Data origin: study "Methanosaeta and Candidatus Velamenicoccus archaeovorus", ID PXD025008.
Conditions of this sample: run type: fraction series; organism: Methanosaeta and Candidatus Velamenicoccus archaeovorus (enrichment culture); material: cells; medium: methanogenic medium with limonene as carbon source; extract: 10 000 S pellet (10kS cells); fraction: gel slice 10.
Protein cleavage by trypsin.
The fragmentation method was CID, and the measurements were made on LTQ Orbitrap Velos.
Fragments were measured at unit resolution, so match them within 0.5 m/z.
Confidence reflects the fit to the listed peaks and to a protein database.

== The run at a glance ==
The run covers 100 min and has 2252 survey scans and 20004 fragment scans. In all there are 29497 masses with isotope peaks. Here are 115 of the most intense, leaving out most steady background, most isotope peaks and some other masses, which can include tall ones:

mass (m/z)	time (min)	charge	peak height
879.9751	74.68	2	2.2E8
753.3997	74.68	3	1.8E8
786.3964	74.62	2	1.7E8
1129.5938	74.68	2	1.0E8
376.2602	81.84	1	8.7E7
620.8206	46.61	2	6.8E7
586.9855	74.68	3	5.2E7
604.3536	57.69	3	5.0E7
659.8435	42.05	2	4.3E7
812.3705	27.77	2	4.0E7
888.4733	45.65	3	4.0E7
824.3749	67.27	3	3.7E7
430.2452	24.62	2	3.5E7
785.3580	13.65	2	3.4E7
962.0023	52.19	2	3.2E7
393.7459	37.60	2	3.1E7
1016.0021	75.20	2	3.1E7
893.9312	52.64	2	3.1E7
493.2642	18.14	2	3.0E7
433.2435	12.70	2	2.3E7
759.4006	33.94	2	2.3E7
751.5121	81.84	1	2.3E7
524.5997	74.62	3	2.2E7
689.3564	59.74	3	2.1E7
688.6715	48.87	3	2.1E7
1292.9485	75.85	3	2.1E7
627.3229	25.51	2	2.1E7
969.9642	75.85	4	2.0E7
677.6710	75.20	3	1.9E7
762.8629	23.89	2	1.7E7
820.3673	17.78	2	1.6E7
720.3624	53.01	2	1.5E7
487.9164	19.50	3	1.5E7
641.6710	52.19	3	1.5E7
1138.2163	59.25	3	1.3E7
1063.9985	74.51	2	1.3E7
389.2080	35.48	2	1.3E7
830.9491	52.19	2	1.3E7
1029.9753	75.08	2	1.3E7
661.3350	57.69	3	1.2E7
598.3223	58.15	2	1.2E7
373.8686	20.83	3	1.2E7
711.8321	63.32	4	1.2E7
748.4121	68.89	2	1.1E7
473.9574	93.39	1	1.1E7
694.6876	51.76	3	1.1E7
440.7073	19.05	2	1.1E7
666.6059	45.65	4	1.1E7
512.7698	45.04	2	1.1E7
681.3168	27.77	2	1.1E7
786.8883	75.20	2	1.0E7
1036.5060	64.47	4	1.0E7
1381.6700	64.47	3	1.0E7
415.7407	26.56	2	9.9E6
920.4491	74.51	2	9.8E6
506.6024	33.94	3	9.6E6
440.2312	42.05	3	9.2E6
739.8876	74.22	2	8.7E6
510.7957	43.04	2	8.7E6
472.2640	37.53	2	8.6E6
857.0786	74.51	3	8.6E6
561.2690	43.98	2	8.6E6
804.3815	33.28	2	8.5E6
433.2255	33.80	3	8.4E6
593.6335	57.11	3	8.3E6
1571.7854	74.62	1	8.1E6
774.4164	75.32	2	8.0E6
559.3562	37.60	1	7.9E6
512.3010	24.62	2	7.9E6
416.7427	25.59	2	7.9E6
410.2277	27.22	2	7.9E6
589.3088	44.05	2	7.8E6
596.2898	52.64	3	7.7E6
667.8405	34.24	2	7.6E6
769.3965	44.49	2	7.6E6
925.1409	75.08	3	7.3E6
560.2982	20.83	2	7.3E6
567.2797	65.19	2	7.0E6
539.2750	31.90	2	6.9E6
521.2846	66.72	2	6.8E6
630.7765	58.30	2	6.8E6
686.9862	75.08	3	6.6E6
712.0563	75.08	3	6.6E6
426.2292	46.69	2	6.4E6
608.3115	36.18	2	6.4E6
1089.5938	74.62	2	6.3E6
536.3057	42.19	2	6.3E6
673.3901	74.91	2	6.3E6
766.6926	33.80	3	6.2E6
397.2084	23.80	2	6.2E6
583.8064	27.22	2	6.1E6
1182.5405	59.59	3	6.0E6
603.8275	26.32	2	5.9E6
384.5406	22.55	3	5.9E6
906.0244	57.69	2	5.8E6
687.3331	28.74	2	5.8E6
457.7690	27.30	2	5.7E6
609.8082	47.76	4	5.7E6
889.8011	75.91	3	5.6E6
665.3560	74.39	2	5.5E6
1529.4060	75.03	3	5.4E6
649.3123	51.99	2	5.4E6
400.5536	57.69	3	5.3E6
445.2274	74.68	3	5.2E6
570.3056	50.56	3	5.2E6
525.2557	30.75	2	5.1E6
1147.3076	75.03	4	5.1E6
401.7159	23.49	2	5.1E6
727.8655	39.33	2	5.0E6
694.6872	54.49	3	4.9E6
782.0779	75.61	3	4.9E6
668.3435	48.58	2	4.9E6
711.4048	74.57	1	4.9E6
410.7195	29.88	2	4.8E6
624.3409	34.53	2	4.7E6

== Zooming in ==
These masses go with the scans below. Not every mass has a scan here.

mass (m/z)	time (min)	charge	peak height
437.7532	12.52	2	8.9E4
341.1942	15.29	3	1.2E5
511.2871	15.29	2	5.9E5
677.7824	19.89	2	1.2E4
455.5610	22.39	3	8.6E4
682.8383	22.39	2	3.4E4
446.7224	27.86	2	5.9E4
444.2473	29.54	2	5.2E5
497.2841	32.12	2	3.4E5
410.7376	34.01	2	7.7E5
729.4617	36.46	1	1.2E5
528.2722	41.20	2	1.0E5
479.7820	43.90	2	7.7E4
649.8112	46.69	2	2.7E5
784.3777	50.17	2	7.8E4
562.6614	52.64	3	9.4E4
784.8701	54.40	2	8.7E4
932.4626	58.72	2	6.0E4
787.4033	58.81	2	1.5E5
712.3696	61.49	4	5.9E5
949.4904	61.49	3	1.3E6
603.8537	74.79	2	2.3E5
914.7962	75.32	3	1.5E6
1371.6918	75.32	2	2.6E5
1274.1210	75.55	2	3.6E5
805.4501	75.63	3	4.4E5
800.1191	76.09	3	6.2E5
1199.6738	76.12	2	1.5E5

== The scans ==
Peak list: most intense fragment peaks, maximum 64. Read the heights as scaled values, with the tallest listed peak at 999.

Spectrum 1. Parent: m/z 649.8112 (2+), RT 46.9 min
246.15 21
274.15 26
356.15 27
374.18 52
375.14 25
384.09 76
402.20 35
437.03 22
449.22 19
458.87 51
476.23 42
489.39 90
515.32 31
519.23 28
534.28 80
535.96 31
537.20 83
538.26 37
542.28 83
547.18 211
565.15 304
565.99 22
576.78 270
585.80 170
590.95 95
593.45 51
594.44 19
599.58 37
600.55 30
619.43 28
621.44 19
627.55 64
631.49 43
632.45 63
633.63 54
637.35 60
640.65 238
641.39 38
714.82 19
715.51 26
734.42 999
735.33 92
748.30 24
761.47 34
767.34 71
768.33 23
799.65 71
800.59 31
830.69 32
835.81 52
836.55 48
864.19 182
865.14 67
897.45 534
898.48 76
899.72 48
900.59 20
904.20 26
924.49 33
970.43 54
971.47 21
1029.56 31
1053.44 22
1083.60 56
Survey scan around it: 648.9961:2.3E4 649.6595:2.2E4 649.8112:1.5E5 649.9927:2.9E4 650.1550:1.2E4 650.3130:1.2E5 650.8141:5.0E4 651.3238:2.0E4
Labelled peaks:
- 246.15: y(2)
- 374.18: a(4)
- 384.09: b(4)-H2O
- 402.20: b(4)
- 537.20: a(5)
- 538.26: y(4)
- 542.28: y(8)^2+
- 547.18: b(5)-H2O
- 565.15: b(5)
- 565.99: b(5) isotope
- 576.78: y(9)-H2O^2+
- 585.80: y(9)^2+
- 619.43: y(5)-H2O
- 637.35: y(5)
- 640.65: p-H2O^2+
- 734.42: y(6)
- 735.33: y(6) isotope
- 761.47: b(7)
- 897.45: y(7)
- 898.48: y(7) isotope
- 924.49: b(8)
- 1053.44: b(9)
- 1083.60: y(8)
Top hit: GASWYPVYEAR [99%]

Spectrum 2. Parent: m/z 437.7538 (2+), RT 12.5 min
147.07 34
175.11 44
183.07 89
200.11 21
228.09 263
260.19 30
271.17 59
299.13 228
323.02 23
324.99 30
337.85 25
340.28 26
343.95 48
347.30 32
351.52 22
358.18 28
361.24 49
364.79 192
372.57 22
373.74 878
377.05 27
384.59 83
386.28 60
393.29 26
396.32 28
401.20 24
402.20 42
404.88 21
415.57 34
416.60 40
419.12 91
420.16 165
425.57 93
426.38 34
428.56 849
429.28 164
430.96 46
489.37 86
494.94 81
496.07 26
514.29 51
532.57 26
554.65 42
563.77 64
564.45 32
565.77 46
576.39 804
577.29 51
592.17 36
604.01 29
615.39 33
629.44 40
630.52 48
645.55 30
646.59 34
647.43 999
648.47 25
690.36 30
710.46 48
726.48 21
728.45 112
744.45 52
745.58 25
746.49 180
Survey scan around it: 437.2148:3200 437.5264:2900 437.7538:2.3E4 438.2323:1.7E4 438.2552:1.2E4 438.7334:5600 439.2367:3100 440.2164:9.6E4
Labelled peaks:
- 147.07: y(1)
- 200.11: a(3)
- 228.09: b(3)
- 260.19: y(2)
- 299.13: b(4)
- 361.24: y(3)
- 364.79: y(7)-H2O^2+
- 373.74: y(7)^2+
- 386.28: b(5)
- 428.56: p-H2O^2+
- 489.37: y(4)
- 514.29: b(6)
- 576.39: y(5)
- 577.29: y(5) isotope
- 615.39: b(7)
- 629.44: y(6)-H2O
- 647.43: y(6)
- 648.47: y(6) isotope
- 710.46: b(8)-H2O
- 728.45: b(8)
- 746.49: y(7)
Top hit: GAVASQTLK [99%]

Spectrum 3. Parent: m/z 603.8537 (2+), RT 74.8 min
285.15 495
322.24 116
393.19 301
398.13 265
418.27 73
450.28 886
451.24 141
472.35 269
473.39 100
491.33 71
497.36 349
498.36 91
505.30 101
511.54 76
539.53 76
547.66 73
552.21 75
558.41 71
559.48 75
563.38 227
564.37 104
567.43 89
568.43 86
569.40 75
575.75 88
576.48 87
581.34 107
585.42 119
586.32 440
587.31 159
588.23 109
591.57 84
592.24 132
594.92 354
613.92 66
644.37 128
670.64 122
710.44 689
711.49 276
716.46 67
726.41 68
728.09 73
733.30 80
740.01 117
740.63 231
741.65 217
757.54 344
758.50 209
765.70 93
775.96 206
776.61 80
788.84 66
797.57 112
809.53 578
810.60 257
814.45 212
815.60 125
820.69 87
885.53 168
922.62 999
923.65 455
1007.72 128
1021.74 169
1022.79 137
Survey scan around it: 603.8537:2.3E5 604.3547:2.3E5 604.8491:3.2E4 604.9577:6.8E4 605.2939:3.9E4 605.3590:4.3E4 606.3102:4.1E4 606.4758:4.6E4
Labelled peaks:
- 285.15: b(3)
- 322.24: y(2)
- 393.19: y(3)
- 450.28: y(4)
- 451.24: y(4) isotope
- 497.36: b(5)
- 498.36: b(5) isotope
- 511.54: y(9)^2+
- 563.38: y(5)
- 564.37: y(5) isotope
- 594.92: p-H2O^2+
- 644.37: b(6)
- 710.44: y(6)
- 711.49: y(6) isotope
- 757.54: b(7)
- 758.50: b(7) isotope
- 797.57: b(8)-NH3
- 809.53: y(7)
- 810.60: y(7) isotope
- 814.45: b(8)
- 815.60: b(8) isotope
- 885.53: b(9)
- 922.62: y(8)
- 923.65: y(8) isotope
- 1021.74: y(9)
- 1022.79: y(9) isotope
Top hit: NAVLVFLGAFR [99%]

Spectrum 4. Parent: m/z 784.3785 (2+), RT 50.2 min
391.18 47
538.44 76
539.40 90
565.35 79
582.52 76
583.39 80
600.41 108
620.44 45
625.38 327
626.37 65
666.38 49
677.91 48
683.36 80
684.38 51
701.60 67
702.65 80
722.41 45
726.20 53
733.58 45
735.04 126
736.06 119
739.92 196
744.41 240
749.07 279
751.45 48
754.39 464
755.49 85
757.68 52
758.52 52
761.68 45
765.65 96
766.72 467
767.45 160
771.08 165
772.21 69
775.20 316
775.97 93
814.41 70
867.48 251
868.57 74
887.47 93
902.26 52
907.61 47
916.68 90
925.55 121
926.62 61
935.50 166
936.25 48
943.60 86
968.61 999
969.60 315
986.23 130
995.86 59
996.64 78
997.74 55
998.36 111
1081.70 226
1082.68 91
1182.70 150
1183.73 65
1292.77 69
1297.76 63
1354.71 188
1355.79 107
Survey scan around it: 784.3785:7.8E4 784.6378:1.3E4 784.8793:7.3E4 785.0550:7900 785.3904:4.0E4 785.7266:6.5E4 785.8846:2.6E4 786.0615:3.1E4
Labelled peaks:
- 391.18: y(3)
- 538.44: y(4)
- 582.52: b(6)-H2O
- 583.39: b(6)-NH3
- 600.41: b(6)
- 625.38: y(5)
- 626.37: y(5) isotope
- 677.91: y(12)^2+
- 683.36: b(7)-H2O
- 735.04: y(13)^2+
- 754.39: y(6)
- 755.49: y(6) isotope
- 775.20: p-H2O^2+
- 814.41: b(8)
- 867.48: y(7)
- 868.57: y(7) isotope
- 925.55: b(9)-H2O
- 943.60: b(9)
- 968.61: y(8)
- 969.60: y(8) isotope
- 1081.70: y(9)
- 1082.68: y(9) isotope
- 1182.70: y(10)
- 1183.73: y(10) isotope
- 1292.77: b(12)
- 1297.76: y(11)
- 1354.71: y(12)
- 1355.79: y(12) isotope
Top hit: VNGDTITLESFDEK [99%]

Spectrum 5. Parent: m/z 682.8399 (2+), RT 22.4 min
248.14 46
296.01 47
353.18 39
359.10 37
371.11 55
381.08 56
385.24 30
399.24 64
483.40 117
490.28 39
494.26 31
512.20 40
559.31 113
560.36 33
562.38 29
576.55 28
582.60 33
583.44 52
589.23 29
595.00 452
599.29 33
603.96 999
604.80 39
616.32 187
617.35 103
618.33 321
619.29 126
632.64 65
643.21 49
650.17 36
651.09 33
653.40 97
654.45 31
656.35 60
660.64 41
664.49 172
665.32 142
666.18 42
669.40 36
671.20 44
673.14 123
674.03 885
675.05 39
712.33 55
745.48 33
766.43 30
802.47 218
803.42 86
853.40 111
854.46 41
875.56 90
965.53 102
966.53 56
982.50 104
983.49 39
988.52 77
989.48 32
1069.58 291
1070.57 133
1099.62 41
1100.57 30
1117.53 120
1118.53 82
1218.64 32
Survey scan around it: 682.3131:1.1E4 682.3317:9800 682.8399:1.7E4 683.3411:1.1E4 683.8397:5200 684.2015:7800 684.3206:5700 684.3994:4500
Labelled peaks:
- 248.14: y(2)
- 490.28: y(4)
- 494.26: b(5)-H2O
- 512.20: b(5)
- 559.31: b(10)^2+
- 595.00: y(10)-H2O^2+
- 599.29: b(6)
- 603.96: y(10)^2+
- 653.40: y(5)
- 654.45: y(5) isotope
- 674.03: p-H2O^2+
- 712.33: b(7)
- 766.43: y(6)
- 853.40: y(7)
- 854.46: y(7) isotope
- 875.56: b(8)
- 965.53: y(8)-NH3
- 966.53: y(8)-NH3 isotope
- 982.50: y(8)
- 983.49: y(8) isotope
- 988.52: b(9)
- 989.48: b(9) isotope
- 1069.58: y(9)
- 1070.57: y(9) isotope
- 1099.62: b(10)-H2O
- 1100.57: b(10)-H2O isotope
- 1117.53: b(10)
- 1118.53: b(10) isotope
- 1218.64: b(11)
Top hit: TGHSESIYIETK [99%]

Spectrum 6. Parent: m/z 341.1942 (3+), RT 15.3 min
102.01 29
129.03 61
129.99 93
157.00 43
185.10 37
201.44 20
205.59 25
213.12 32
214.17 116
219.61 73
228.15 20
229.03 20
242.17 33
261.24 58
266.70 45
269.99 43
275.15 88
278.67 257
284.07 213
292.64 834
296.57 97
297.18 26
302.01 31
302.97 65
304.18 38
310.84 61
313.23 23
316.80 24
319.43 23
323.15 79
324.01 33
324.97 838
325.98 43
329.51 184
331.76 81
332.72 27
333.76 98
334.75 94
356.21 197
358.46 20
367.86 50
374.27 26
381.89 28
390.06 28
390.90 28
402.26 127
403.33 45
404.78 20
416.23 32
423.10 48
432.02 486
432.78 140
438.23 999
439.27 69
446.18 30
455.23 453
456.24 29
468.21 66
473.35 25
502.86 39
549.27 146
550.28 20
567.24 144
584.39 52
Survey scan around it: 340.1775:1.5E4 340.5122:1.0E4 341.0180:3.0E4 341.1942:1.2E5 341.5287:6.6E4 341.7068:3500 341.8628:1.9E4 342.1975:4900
Labelled peaks:
- 129.99: y(1)-NH3
- 214.17: a(2)
- 242.17: b(2)
- 275.15: y(2)
- 292.64: b(5)^2+
- 333.76: y(5)^2+
- 356.21: b(3)
- 438.23: y(3)
- 439.27: y(3) isotope
- 455.23: b(4)
- 456.24: b(4) isotope
- 549.27: y(4)-H2O
- 550.28: y(4)-H2O isotope
- 567.24: y(4)
- 584.39: b(5)
Top hit: KLNVEYQK [99%]

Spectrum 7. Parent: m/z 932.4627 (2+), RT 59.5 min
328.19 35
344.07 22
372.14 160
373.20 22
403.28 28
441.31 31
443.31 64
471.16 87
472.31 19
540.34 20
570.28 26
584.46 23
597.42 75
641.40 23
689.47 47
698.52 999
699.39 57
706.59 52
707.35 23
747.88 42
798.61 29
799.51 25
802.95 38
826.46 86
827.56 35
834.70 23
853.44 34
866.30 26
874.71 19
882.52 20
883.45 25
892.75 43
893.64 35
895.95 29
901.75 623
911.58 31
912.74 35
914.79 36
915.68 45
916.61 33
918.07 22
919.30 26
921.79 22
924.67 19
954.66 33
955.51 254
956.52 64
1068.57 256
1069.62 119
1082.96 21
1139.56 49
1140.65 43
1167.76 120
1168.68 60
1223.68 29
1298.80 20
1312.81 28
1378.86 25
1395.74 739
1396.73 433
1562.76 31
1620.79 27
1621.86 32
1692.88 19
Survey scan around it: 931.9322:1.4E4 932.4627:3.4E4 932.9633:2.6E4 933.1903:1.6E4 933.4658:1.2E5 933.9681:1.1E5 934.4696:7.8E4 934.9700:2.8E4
Labelled peaks:
- 570.28: y(10)^2+
- 641.40: y(5)
- 882.52: y(7)
- 883.45: a(8)
- 911.58: b(8)
- 1139.56: y(10)
- 1140.65: y(10) isotope
- 1223.68: b(11)
- 1620.79: b(14)
- 1621.86: b(14) isotope
Top hit: IFYETAGEAQLSYFPK [90%]

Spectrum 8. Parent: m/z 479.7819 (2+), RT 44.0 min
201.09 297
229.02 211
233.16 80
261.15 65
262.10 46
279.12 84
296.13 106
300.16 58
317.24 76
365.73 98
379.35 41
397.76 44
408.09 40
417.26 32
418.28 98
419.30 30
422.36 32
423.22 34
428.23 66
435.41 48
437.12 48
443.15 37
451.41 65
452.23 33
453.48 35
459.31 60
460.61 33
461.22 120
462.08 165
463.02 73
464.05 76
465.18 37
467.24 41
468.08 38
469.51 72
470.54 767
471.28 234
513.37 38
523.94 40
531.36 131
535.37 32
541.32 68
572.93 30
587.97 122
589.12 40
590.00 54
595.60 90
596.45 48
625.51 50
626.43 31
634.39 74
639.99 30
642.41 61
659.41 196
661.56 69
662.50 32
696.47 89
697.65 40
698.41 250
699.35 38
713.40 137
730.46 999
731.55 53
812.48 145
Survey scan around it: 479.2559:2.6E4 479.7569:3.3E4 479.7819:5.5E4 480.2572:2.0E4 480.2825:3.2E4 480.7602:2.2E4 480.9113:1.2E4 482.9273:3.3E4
Labelled peaks:
- 201.09: a(2)
- 229.02: b(2)
- 317.24: y(3)
- 365.73: y(7)^2+
- 418.28: y(4)
- 419.30: y(4) isotope
- 428.23: b(4)
- 470.54: p-H2O^2+
- 531.36: y(5)
- 541.32: b(5)
- 659.41: y(6)
- 713.40: y(7)-NH3
- 730.46: y(7)
- 731.55: y(7) isotope
- 812.48: b(8)
Top hit: DIAQITGIK [99%]

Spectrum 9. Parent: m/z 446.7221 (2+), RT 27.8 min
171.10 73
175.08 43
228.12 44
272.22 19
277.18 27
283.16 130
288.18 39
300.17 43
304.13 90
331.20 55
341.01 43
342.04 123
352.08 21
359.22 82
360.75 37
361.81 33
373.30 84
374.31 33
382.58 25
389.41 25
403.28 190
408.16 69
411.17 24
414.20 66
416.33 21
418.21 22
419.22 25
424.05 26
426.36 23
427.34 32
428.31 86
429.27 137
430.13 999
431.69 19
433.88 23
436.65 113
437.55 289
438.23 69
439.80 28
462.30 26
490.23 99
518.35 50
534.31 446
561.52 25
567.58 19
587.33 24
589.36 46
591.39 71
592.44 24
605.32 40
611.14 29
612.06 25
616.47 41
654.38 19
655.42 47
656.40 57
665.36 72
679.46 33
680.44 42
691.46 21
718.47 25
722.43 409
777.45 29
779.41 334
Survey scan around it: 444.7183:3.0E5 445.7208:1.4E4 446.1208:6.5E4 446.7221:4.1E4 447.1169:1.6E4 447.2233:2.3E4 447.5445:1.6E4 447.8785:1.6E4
Labelled peaks:
- 171.10: b(2)
- 175.08: y(1)
- 228.12: b(3)
- 304.13: y(2)
- 331.20: a(4)
- 359.22: b(4)
- 403.28: y(3)
- 437.55: p-H2O^2+
- 462.30: a(5)
- 490.23: b(5)
- 534.31: y(4)
- 589.36: b(6)
- 665.36: y(5)
- 718.47: b(7)
- 722.43: y(6)
- 779.41: y(7)
Top hit: LGGMMVER [99%]

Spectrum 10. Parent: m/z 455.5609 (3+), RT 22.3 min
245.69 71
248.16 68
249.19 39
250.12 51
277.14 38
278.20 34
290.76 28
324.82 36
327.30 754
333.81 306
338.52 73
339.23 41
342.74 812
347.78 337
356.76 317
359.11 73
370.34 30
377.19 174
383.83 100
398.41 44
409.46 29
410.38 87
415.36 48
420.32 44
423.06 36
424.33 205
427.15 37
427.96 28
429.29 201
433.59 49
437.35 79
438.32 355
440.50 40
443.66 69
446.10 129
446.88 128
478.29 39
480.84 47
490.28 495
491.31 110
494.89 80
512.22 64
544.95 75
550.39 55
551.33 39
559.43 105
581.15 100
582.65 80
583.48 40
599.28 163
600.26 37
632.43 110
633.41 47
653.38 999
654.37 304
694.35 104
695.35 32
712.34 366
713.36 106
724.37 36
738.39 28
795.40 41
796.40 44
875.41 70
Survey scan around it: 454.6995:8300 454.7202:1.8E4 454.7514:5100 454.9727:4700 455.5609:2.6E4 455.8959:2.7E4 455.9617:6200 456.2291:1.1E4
The same neutral mass as scan 5, in a different charge state and at about the same time. The peaks in common include that scan's b(5), b(6), b(7), b(8), b(10)^2+, y(2), y(4) and y(5).
Labelled peaks:
- 248.16: y(2)
- 327.30: y(5)^2+
- 347.78: b(7)-H2O^2+
- 356.76: b(7)^2+
- 377.19: y(3)
- 383.83: y(6)^2+
- 429.29: b(8)-H2O^2+
- 438.32: b(8)^2+
- 490.28: y(4)
- 491.31: y(4) isotope
- 494.89: b(9)^2+
- 512.22: b(5)
- 559.43: b(10)^2+
- 581.15: b(6)-H2O
- 599.28: b(6)
- 600.26: b(6) isotope
- 632.43: y(11)^2+
- 653.38: y(5)
- 654.37: y(5) isotope
- 694.35: b(7)-H2O
- 695.35: b(7)-H2O isotope
- 712.34: b(7)
- 713.36: b(7) isotope
- 875.41: b(8)
Top hit: TGHSESIYIETK [99%]

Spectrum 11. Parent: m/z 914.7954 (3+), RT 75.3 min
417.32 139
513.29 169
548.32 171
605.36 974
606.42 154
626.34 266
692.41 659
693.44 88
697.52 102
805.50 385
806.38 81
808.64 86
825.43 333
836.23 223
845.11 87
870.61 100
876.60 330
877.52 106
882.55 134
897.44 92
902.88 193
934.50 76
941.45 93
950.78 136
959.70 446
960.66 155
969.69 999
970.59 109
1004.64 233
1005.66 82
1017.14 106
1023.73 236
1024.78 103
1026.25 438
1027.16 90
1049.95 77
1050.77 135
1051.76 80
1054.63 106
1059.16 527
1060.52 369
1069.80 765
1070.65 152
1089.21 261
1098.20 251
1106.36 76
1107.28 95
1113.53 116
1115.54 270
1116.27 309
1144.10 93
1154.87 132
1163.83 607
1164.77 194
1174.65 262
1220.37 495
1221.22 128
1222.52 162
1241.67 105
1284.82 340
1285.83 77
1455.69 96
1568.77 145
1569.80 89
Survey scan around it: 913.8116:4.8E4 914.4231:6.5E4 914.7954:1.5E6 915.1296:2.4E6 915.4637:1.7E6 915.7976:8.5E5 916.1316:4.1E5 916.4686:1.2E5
Labelled peaks:
- 417.32: y(3)
- 513.29: b(5)
- 548.32: y(4)
- 605.36: y(5)
- 606.42: y(5) isotope
- 626.34: b(6) or b(14)-H2O^2+
- 692.41: y(6)
- 693.44: y(6) isotope
- 697.52: b(7)
- 805.50: y(7)
- 806.38: y(7) isotope
- 825.43: b(8)
- 845.11: y(17)^2+
- 876.60: y(8)
- 877.52: y(8) isotope
- 882.55: b(9)
- 902.88: y(18)^2+
- 959.70: y(20)^2+
- 969.69: b(21)^2+
- 1004.64: y(9)
- 1005.66: y(9) isotope
- 1017.14: b(22)-H2O^2+
- 1023.73: y(21)^2+
- 1026.25: b(22)^2+
- 1049.95: y(22)-H2O^2+
- 1054.63: b(11)
- 1059.16: y(22)^2+
- 1060.52: b(23)-H2O^2+
- 1069.80: b(23)^2+
- 1089.21: b(24)-H2O^2+
- 1098.20: b(24)^2+
- 1115.54: y(23)^2+
- 1154.87: b(25)-H2O^2+
- 1163.83: b(25)^2+
- 1174.65: y(11)
- 1220.37: b(26)^2+
- 1222.52: y(25)^2+
- 1284.82: b(27)^2+
- 1455.69: b(16)
- 1568.77: b(17)
- 1569.80: b(17) isotope
Top hit: DAINVIAQGGDGGTADIGLQALSGMLER [99%]

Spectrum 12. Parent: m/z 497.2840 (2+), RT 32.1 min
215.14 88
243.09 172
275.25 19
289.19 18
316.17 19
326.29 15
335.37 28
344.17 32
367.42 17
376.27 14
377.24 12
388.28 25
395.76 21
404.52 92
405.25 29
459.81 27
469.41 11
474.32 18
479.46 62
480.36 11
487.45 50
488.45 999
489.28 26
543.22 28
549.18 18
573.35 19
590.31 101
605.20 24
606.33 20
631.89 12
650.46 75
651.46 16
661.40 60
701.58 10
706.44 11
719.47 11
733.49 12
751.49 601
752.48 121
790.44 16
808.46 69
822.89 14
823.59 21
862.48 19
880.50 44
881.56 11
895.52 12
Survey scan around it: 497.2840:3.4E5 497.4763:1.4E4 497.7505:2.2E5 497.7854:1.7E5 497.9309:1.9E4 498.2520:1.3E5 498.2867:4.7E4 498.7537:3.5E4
Labelled peaks:
- 215.14: a(2)
- 243.09: b(2)
- 344.17: b(3)
- 388.28: y(4)
- 487.45: y(5)
- 488.45: p-H2O^2+
- 606.33: b(5)
- 650.46: y(6)
- 651.46: y(6) isotope
- 751.49: y(7)
- 752.48: y(7) isotope
- 880.50: y(8)
- 881.56: y(8) isotope
Top hit: IETYVIAGK [99%]

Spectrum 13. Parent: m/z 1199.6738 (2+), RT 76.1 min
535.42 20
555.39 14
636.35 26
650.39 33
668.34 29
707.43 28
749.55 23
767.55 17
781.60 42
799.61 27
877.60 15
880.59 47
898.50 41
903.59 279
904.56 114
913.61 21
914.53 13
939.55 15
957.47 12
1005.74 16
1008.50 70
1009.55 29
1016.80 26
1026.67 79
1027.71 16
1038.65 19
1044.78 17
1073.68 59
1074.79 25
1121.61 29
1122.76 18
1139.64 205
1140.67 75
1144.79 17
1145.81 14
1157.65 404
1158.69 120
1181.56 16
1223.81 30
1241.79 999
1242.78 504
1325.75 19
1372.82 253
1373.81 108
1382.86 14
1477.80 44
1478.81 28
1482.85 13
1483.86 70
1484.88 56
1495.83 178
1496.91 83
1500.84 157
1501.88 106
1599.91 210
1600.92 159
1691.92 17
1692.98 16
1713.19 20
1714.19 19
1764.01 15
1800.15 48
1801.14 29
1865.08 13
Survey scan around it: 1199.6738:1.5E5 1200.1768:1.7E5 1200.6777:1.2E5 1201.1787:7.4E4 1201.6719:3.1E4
Labelled peaks:
- 535.42: y(5)
- 636.35: y(6)
- 668.34: b(7)-H2O
- 707.43: y(7)
- 781.60: b(8)-H2O
- 799.61: b(8)
- 880.59: b(9)-H2O
- 898.50: b(9)
- 903.59: y(9)
- 904.56: y(9) isotope
- 1008.50: b(10)-H2O
- 1016.80: y(10)
- 1026.67: b(10)
- 1027.71: b(10) isotope
- 1073.68: y(11)
- 1074.79: y(11) isotope
- 1139.64: b(11)-H2O
- 1157.65: b(11)
- 1158.69: b(11) isotope
- 1223.81: y(13)-H2O
- 1241.79: y(13)
- 1242.78: y(13) isotope
- 1325.75: b(13)
- 1372.82: y(14)
- 1373.81: y(14) isotope
- 1477.80: b(15)-H2O
- 1482.85: y(15)-H2O
- 1483.86: y(15)-NH3
- 1484.88: y(15)-NH3 isotope
- 1495.83: b(15)
- 1496.91: b(15) isotope
- 1500.84: y(15)
- 1501.88: y(15) isotope
- 1599.91: y(16)
- 1600.92: y(16) isotope
- 1800.15: y(18)
- 1801.14: y(18) isotope
Top hit: GLDSLLSIVQMPAGIPVATFAIGK [99%]

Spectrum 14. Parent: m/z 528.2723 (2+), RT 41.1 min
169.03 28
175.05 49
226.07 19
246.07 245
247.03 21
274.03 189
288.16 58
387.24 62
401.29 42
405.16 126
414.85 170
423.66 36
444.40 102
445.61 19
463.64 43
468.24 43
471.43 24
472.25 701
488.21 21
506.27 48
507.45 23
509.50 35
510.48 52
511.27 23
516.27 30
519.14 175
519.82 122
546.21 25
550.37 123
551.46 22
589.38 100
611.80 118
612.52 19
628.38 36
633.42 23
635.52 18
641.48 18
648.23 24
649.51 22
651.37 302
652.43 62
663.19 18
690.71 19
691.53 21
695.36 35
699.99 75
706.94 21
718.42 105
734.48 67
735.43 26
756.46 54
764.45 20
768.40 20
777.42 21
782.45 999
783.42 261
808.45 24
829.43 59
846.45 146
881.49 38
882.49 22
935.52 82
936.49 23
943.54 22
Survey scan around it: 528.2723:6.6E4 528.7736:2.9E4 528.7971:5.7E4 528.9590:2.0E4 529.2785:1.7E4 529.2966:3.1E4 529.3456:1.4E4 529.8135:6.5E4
Labelled peaks:
- 175.05: y(1)
- 246.07: a(2)
- 274.03: b(2)
- 288.16: y(2)
- 387.24: y(3)
- 405.16: b(3)
- 488.21: b(4)-H2O
- 506.27: b(4)
- 519.14: p-H2O^2+
- 550.37: y(4)
- 551.46: y(4) isotope
- 633.42: y(5)-H2O
- 651.37: y(5)
- 652.43: y(5) isotope
- 764.45: y(6)-H2O
- 768.40: b(6)
- 782.45: y(6)
- 783.42: y(6) isotope
Top hit: C(pam)VMTYVLR [99%]

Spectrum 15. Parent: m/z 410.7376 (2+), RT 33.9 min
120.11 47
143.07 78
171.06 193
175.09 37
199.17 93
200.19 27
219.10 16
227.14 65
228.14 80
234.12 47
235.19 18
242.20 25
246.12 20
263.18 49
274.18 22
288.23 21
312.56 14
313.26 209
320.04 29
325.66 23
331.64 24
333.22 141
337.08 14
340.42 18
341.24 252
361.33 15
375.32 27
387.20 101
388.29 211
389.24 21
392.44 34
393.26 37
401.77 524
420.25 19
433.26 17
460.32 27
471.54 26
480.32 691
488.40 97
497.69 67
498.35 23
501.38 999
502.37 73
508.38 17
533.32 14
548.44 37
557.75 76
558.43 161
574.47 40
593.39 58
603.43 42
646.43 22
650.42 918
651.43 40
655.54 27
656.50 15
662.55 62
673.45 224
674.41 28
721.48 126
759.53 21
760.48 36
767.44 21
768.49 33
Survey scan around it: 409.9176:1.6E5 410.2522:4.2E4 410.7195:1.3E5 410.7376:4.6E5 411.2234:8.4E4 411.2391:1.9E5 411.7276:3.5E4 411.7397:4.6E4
Labelled peaks:
- 120.11: imm. F
- 143.07: a(2)
- 171.06: b(2)
- 175.09: y(1)
- 313.26: a(4)
- 333.22: y(3)
- 341.24: b(4)
- 401.77: p-H2O^2+
- 460.32: a(5)
- 480.32: y(4)
- 488.40: b(5)
- 593.39: y(5)
- 646.43: b(7)
- 650.42: y(6)
- 651.43: y(6) isotope
- 721.48: y(7)
Top hit: VAGLFSAR [99%]

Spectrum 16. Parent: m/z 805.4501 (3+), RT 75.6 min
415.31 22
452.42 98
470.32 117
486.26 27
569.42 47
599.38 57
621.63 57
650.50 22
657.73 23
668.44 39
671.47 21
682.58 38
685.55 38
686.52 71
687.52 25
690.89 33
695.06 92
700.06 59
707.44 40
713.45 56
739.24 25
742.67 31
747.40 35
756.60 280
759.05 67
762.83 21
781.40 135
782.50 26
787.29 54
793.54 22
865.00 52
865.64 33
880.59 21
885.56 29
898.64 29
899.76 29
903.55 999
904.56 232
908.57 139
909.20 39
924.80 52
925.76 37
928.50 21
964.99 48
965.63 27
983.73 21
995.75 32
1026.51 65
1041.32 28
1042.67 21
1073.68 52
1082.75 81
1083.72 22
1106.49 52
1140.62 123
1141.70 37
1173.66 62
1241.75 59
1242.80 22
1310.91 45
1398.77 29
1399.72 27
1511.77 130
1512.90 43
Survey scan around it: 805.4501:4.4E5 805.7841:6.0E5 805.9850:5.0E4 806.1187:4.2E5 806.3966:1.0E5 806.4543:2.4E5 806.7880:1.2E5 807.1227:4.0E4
Relative to scan 13, this peptide measures about 16.00 Da heavier. Recurring here: scan 13's b(9), b(10), y(7), y(9), y(11) and y(13). Moved by the same mass: that scan's b(11) to 1173.66, b(15) to 1511.77.
Labelled peaks:
- 452.42: y(9)^2+
- 486.26: b(5)
- 599.38: b(6)
- 621.63: y(13)^2+
- 668.44: b(7)-H2O
- 671.47: b(13)^2+
- 690.89: b(14)-H2O^2+
- 695.06: y(14)^2+
- 700.06: b(14)^2+
- 707.44: y(7)
- 756.60: b(15)^2+
- 759.05: y(15)^2+
- 781.40: b(8)-H2O
- 782.50: b(8)-H2O isotope
- 865.00: y(17)^2+
- 880.59: b(9)-H2O
- 885.56: y(9)-H2O
- 898.64: b(9)
- 903.55: y(9)
- 904.56: y(9) isotope
- 908.57: y(18)^2+
- 964.99: y(19)^2+
- 1026.51: b(10)
- 1073.68: y(11)
- 1173.66: b(11)
- 1241.75: y(13)
- 1242.80: y(13) isotope
- 1398.77: b(14)
- 1399.72: b(14) isotope
- 1511.77: b(15)
- 1512.90: b(15) isotope
Top hit: GLDSLLSIVQM(ox)PAGIPVATFAIGK [90%]

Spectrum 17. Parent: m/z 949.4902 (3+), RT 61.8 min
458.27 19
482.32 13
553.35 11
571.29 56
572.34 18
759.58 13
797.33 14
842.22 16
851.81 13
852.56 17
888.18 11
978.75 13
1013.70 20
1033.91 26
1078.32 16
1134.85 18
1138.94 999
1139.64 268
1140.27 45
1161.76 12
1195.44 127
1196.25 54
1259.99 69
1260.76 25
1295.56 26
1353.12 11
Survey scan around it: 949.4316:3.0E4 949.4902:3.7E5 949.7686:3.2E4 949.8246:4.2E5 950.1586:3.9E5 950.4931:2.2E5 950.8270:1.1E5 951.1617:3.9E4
Labelled peaks:
- 571.29: b(6)
- 572.34: b(6) isotope
- 1033.91: y(18)^2+
- 1138.94: y(20)^2+
- 1195.44: y(21)^2+
- 1259.99: y(22)^2+
- 1295.56: y(23)^2+
Top hit: AADAEIPIYEAGQQIDRPYTEIGVVK [90%]

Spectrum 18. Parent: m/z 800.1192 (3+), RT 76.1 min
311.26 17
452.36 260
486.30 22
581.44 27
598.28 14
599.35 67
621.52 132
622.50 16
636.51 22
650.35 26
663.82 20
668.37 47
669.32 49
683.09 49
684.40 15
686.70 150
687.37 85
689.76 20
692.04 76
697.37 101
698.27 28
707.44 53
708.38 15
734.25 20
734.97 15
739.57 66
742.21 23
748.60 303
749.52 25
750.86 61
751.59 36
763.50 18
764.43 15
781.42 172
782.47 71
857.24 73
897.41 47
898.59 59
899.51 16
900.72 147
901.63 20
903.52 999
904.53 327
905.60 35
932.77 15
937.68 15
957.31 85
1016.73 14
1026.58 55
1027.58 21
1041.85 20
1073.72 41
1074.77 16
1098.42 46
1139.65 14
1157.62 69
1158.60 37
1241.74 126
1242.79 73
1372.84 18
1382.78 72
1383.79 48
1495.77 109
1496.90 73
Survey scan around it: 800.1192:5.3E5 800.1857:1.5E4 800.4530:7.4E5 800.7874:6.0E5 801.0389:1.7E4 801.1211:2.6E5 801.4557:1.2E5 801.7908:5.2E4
The same neutral mass as scan 13, in a different charge state and at about the same time. Recurring here: scan 13's b(11), b(15), y(6), y(7), y(9), y(11), y(13) and y(14).
Labelled peaks:
- 452.36: y(9)^2+
- 486.30: b(5)
- 599.35: b(6)
- 621.52: y(13)^2+
- 636.51: y(6)
- 668.37: b(7)-H2O
- 686.70: y(14)^2+
- 692.04: b(14)^2+
- 707.44: y(7)
- 708.38: y(7) isotope
- 739.57: b(15)-H2O^2+
- 748.60: b(15)^2+
- 750.86: y(15)^2+
- 781.42: b(8)-H2O
- 782.47: b(8)-H2O isotope
- 857.24: y(17)^2+
- 898.59: b(9)
- 899.51: b(9) isotope
- 900.72: y(18)^2+
- 903.52: y(9)
- 904.53: y(9) isotope
- 957.31: y(19)^2+
- 1026.58: b(10)
- 1027.58: b(10) isotope
- 1073.72: y(11)
- 1074.77: y(11) isotope
- 1157.62: b(11)
- 1158.60: b(11) isotope
- 1241.74: y(13)
- 1242.79: y(13) isotope
- 1372.84: y(14)
- 1382.78: b(14)
- 1383.79: b(14) isotope
- 1495.77: b(15)
- 1496.90: b(15) isotope
Top hit: GLDSLLSIVQMPAGIPVATFAIGK [90%]

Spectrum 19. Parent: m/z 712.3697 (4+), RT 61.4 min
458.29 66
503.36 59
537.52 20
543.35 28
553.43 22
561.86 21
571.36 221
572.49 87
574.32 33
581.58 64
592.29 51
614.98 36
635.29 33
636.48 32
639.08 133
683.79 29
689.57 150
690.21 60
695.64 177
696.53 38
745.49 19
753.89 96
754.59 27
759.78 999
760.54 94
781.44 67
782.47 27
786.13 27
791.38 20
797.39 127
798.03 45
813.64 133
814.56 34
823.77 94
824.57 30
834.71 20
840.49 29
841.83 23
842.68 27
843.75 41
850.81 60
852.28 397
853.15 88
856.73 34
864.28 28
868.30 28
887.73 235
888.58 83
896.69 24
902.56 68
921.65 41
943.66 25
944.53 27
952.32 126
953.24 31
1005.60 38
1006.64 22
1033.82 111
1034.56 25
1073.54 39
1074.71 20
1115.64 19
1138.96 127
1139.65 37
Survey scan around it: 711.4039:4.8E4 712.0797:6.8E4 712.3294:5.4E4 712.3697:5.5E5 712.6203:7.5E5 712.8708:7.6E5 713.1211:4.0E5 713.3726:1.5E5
The same neutral mass as scan 17, in a different charge state and at about the same time. Recurring here: scan 17's b(6), y(18)^2+ and y(20)^2+.
Labelled peaks:
- 458.29: b(5)
- 571.36: b(6)
- 572.49: b(6) isotope
- 639.08: y(11)^2+
- 689.57: y(18)^3+
- 695.64: y(12)^2+
- 745.49: y(7)
- 759.78: y(13)^2+ or y(20)^3+
- 781.44: b(8)
- 782.47: b(8) isotope
- 797.39: y(21)^3+
- 823.77: y(14)^2+
- 852.28: y(15)^2+
- 887.73: y(16)^2+
- 921.65: b(17)^2+
- 944.53: b(9)
- 952.32: y(17)^2+
- 1005.60: y(9)
- 1006.64: y(9) isotope
- 1033.82: y(18)^2+
- 1073.54: b(10)
- 1074.71: b(10) isotope
- 1138.96: y(20)^2+
Top hit: AADAEIPIYEAGQQIDRPYTEIGVVK [99%]

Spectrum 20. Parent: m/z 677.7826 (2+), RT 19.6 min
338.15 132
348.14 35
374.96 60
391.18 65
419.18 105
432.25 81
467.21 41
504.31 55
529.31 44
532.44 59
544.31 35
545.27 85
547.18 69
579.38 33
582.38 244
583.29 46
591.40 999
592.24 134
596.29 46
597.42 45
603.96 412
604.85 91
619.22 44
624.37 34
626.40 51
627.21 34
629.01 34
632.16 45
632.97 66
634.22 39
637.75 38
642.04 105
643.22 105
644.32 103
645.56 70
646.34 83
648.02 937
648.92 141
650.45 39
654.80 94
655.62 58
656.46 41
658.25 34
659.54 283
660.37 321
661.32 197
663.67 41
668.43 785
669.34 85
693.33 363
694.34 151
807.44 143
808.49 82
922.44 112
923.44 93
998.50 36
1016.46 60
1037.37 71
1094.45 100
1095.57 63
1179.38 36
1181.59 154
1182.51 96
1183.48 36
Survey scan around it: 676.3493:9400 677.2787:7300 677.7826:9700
Labelled peaks:
- 338.15: y(2)
- 432.25: b(5)
- 467.21: y(3)
- 529.31: b(6)-H2O
- 547.18: b(6)
- 582.38: y(10)-H2O^2+
- 591.40: y(10)^2+
- 596.29: y(4)
- 643.22: b(7)-H2O
- 661.32: b(7)
- 668.43: p-H2O^2+
- 693.33: y(5)
- 694.34: y(5) isotope
- 807.44: y(6)
- 808.49: y(6) isotope
- 922.44: y(7)
- 998.50: b(10)-H2O
- 1016.46: b(10)
- 1037.37: y(8)
- 1094.45: y(9)
- 1095.57: y(9) isotope
- 1179.38: b(11)
- 1181.59: y(10)
- 1182.51: y(10) isotope
Top hit: TASGDDNPEEYR as its M+1 isotope [99%]

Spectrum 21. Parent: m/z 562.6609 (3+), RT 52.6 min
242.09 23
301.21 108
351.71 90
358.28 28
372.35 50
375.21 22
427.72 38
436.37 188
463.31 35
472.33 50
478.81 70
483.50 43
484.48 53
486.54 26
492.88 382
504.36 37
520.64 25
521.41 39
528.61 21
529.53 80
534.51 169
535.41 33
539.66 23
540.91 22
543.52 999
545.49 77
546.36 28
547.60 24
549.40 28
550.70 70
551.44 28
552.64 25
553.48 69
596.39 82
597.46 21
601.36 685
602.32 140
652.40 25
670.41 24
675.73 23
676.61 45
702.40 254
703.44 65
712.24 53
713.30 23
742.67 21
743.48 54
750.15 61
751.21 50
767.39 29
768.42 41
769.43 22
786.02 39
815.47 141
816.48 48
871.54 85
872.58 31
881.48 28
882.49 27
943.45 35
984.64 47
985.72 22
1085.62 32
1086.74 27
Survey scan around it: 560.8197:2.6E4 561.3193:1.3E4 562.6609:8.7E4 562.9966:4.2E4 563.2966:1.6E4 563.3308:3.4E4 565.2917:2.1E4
Labelled peaks:
- 301.21: y(5)^2+
- 351.71: y(6)^2+
- 375.21: y(3)
- 436.37: b(7)^2+
- 472.33: y(8)^2+
- 492.88: b(8)^2+
- 504.36: y(4)
- 534.51: b(9)-H2O^2+
- 543.52: b(9)^2+
- 596.39: b(5)
- 597.46: b(5) isotope
- 601.36: y(5)
- 702.40: y(6)
- 703.44: y(6) isotope
- 743.48: b(6)
- 815.47: y(7)
- 816.48: y(7) isotope
- 871.54: b(7)
- 872.58: b(7) isotope
- 943.45: y(8)
- 984.64: b(8)
- 985.72: b(8) isotope
- 1085.62: b(9)
- 1086.74: b(9) isotope
Top hit: VRVQIFQITPESIR [99%]

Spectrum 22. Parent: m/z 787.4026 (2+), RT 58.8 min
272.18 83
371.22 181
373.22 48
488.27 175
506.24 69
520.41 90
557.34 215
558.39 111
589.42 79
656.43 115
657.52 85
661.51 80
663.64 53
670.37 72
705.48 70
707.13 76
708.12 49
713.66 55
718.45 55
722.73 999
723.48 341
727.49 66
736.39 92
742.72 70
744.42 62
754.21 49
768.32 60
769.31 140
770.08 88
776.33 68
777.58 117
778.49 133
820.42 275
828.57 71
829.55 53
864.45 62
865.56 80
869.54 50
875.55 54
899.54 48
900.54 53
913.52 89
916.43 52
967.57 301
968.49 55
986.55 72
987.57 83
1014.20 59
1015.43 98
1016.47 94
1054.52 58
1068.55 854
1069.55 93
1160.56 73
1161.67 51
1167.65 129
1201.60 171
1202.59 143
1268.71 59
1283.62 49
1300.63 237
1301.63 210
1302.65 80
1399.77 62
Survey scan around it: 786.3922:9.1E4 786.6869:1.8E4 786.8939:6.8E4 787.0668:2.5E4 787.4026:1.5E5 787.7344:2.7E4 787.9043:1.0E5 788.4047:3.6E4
Labelled peaks:
- 373.22: y(3)
- 488.27: b(5)-H2O
- 506.24: b(5)
- 520.41: y(4)
- 589.42: b(6)-H2O
- 661.51: y(12)-H2O^2+
- 670.37: y(12)^2+
- 705.48: y(6)
- 736.39: b(7)-H2O
- 778.49: p-H2O^2+
- 820.42: y(7)
- 869.54: b(8)
- 967.57: y(8)
- 968.49: y(8) isotope
- 1054.52: b(10)
- 1068.55: y(9)
- 1069.55: y(9) isotope
- 1167.65: y(10)
- 1201.60: b(11)
- 1202.59: b(11) isotope
- 1268.71: y(11)
- 1283.62: b(12)-NH3
- 1300.63: b(12)
- 1301.63: b(12) isotope
- 1399.77: b(13)
Top hit: AYATVTFDNAFVVR [99%]

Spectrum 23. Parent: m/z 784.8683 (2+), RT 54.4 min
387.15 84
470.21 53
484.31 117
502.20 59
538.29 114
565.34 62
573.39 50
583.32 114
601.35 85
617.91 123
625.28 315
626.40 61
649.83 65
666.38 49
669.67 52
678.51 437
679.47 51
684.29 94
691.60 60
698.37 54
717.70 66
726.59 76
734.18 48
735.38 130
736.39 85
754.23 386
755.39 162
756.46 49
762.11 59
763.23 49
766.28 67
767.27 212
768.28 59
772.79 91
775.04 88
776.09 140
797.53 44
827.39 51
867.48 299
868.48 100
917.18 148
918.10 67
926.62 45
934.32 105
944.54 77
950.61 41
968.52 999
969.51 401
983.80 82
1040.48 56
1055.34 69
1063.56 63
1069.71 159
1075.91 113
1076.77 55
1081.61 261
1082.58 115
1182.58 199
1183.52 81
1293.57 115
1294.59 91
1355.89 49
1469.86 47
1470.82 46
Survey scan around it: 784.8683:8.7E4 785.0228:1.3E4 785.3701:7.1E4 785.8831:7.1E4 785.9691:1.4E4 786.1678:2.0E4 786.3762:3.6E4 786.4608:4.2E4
Compared with scan 4, the neutral mass is about 0.98 Da heavier. Shared peaks include that scan's y(4), y(5), y(6), y(7), y(8), y(9), y(10) and y(13)^2+.
Labelled peaks:
- 387.15: b(4)
- 470.21: b(5)-H2O
- 538.29: y(4)
- 573.39: a(6)
- 583.32: b(6)-H2O
- 601.35: b(6)
- 625.28: y(5)
- 626.40: y(5) isotope
- 684.29: b(7)-H2O
- 735.38: y(13)^2+
- 754.23: y(6)
- 755.39: y(6) isotope
- 776.09: p-H2O^2+
- 797.53: b(8)-H2O
- 867.48: y(7)
- 868.48: y(7) isotope
- 944.54: b(9)
- 950.61: y(8)-H2O
- 968.52: y(8)
- 969.51: y(8) isotope
- 1063.56: y(9)-H2O
- 1081.61: y(9)
- 1082.58: y(9) isotope
- 1182.58: y(10)
- 1183.52: y(10) isotope
- 1293.57: b(12)
- 1294.59: b(12) isotope
Top hit: VN(deam)GDTITLESFDEK [65%]

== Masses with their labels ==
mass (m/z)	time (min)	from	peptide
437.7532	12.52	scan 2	GAVASQTLK
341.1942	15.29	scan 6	KLNVEYQK
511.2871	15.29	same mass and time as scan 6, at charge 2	KLNVEYQK
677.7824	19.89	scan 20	TASGDDNPEEYR as its M+1 isotope
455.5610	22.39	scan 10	TGHSESIYIETK
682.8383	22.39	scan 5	TGHSESIYIETK
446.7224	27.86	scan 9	LGGMMVER
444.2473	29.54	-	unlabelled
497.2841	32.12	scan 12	IETYVIAGK
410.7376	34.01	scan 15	VAGLFSAR
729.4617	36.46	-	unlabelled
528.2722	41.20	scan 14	C(pam)VMTYVLR
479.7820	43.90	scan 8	DIAQITGIK
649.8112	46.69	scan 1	GASWYPVYEAR
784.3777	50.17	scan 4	VNGDTITLESFDEK
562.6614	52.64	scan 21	VRVQIFQITPESIR
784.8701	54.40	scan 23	VN(deam)GDTITLESFDEK (uncertain)
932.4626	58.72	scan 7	IFYETAGEAQLSYFPK
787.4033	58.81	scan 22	AYATVTFDNAFVVR
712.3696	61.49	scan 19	AADAEIPIYEAGQQIDRPYTEIGVVK
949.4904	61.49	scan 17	AADAEIPIYEAGQQIDRPYTEIGVVK
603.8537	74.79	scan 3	NAVLVFLGAFR
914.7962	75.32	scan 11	DAINVIAQGGDGGTADIGLQALSGMLER
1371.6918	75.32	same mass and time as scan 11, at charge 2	DAINVIAQGGDGGTADIGLQALSGMLER
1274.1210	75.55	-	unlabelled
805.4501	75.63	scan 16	GLDSLLSIVQM(ox)PAGIPVATFAIGK
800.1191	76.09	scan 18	GLDSLLSIVQMPAGIPVATFAIGK
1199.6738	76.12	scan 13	GLDSLLSIVQMPAGIPVATFAIGK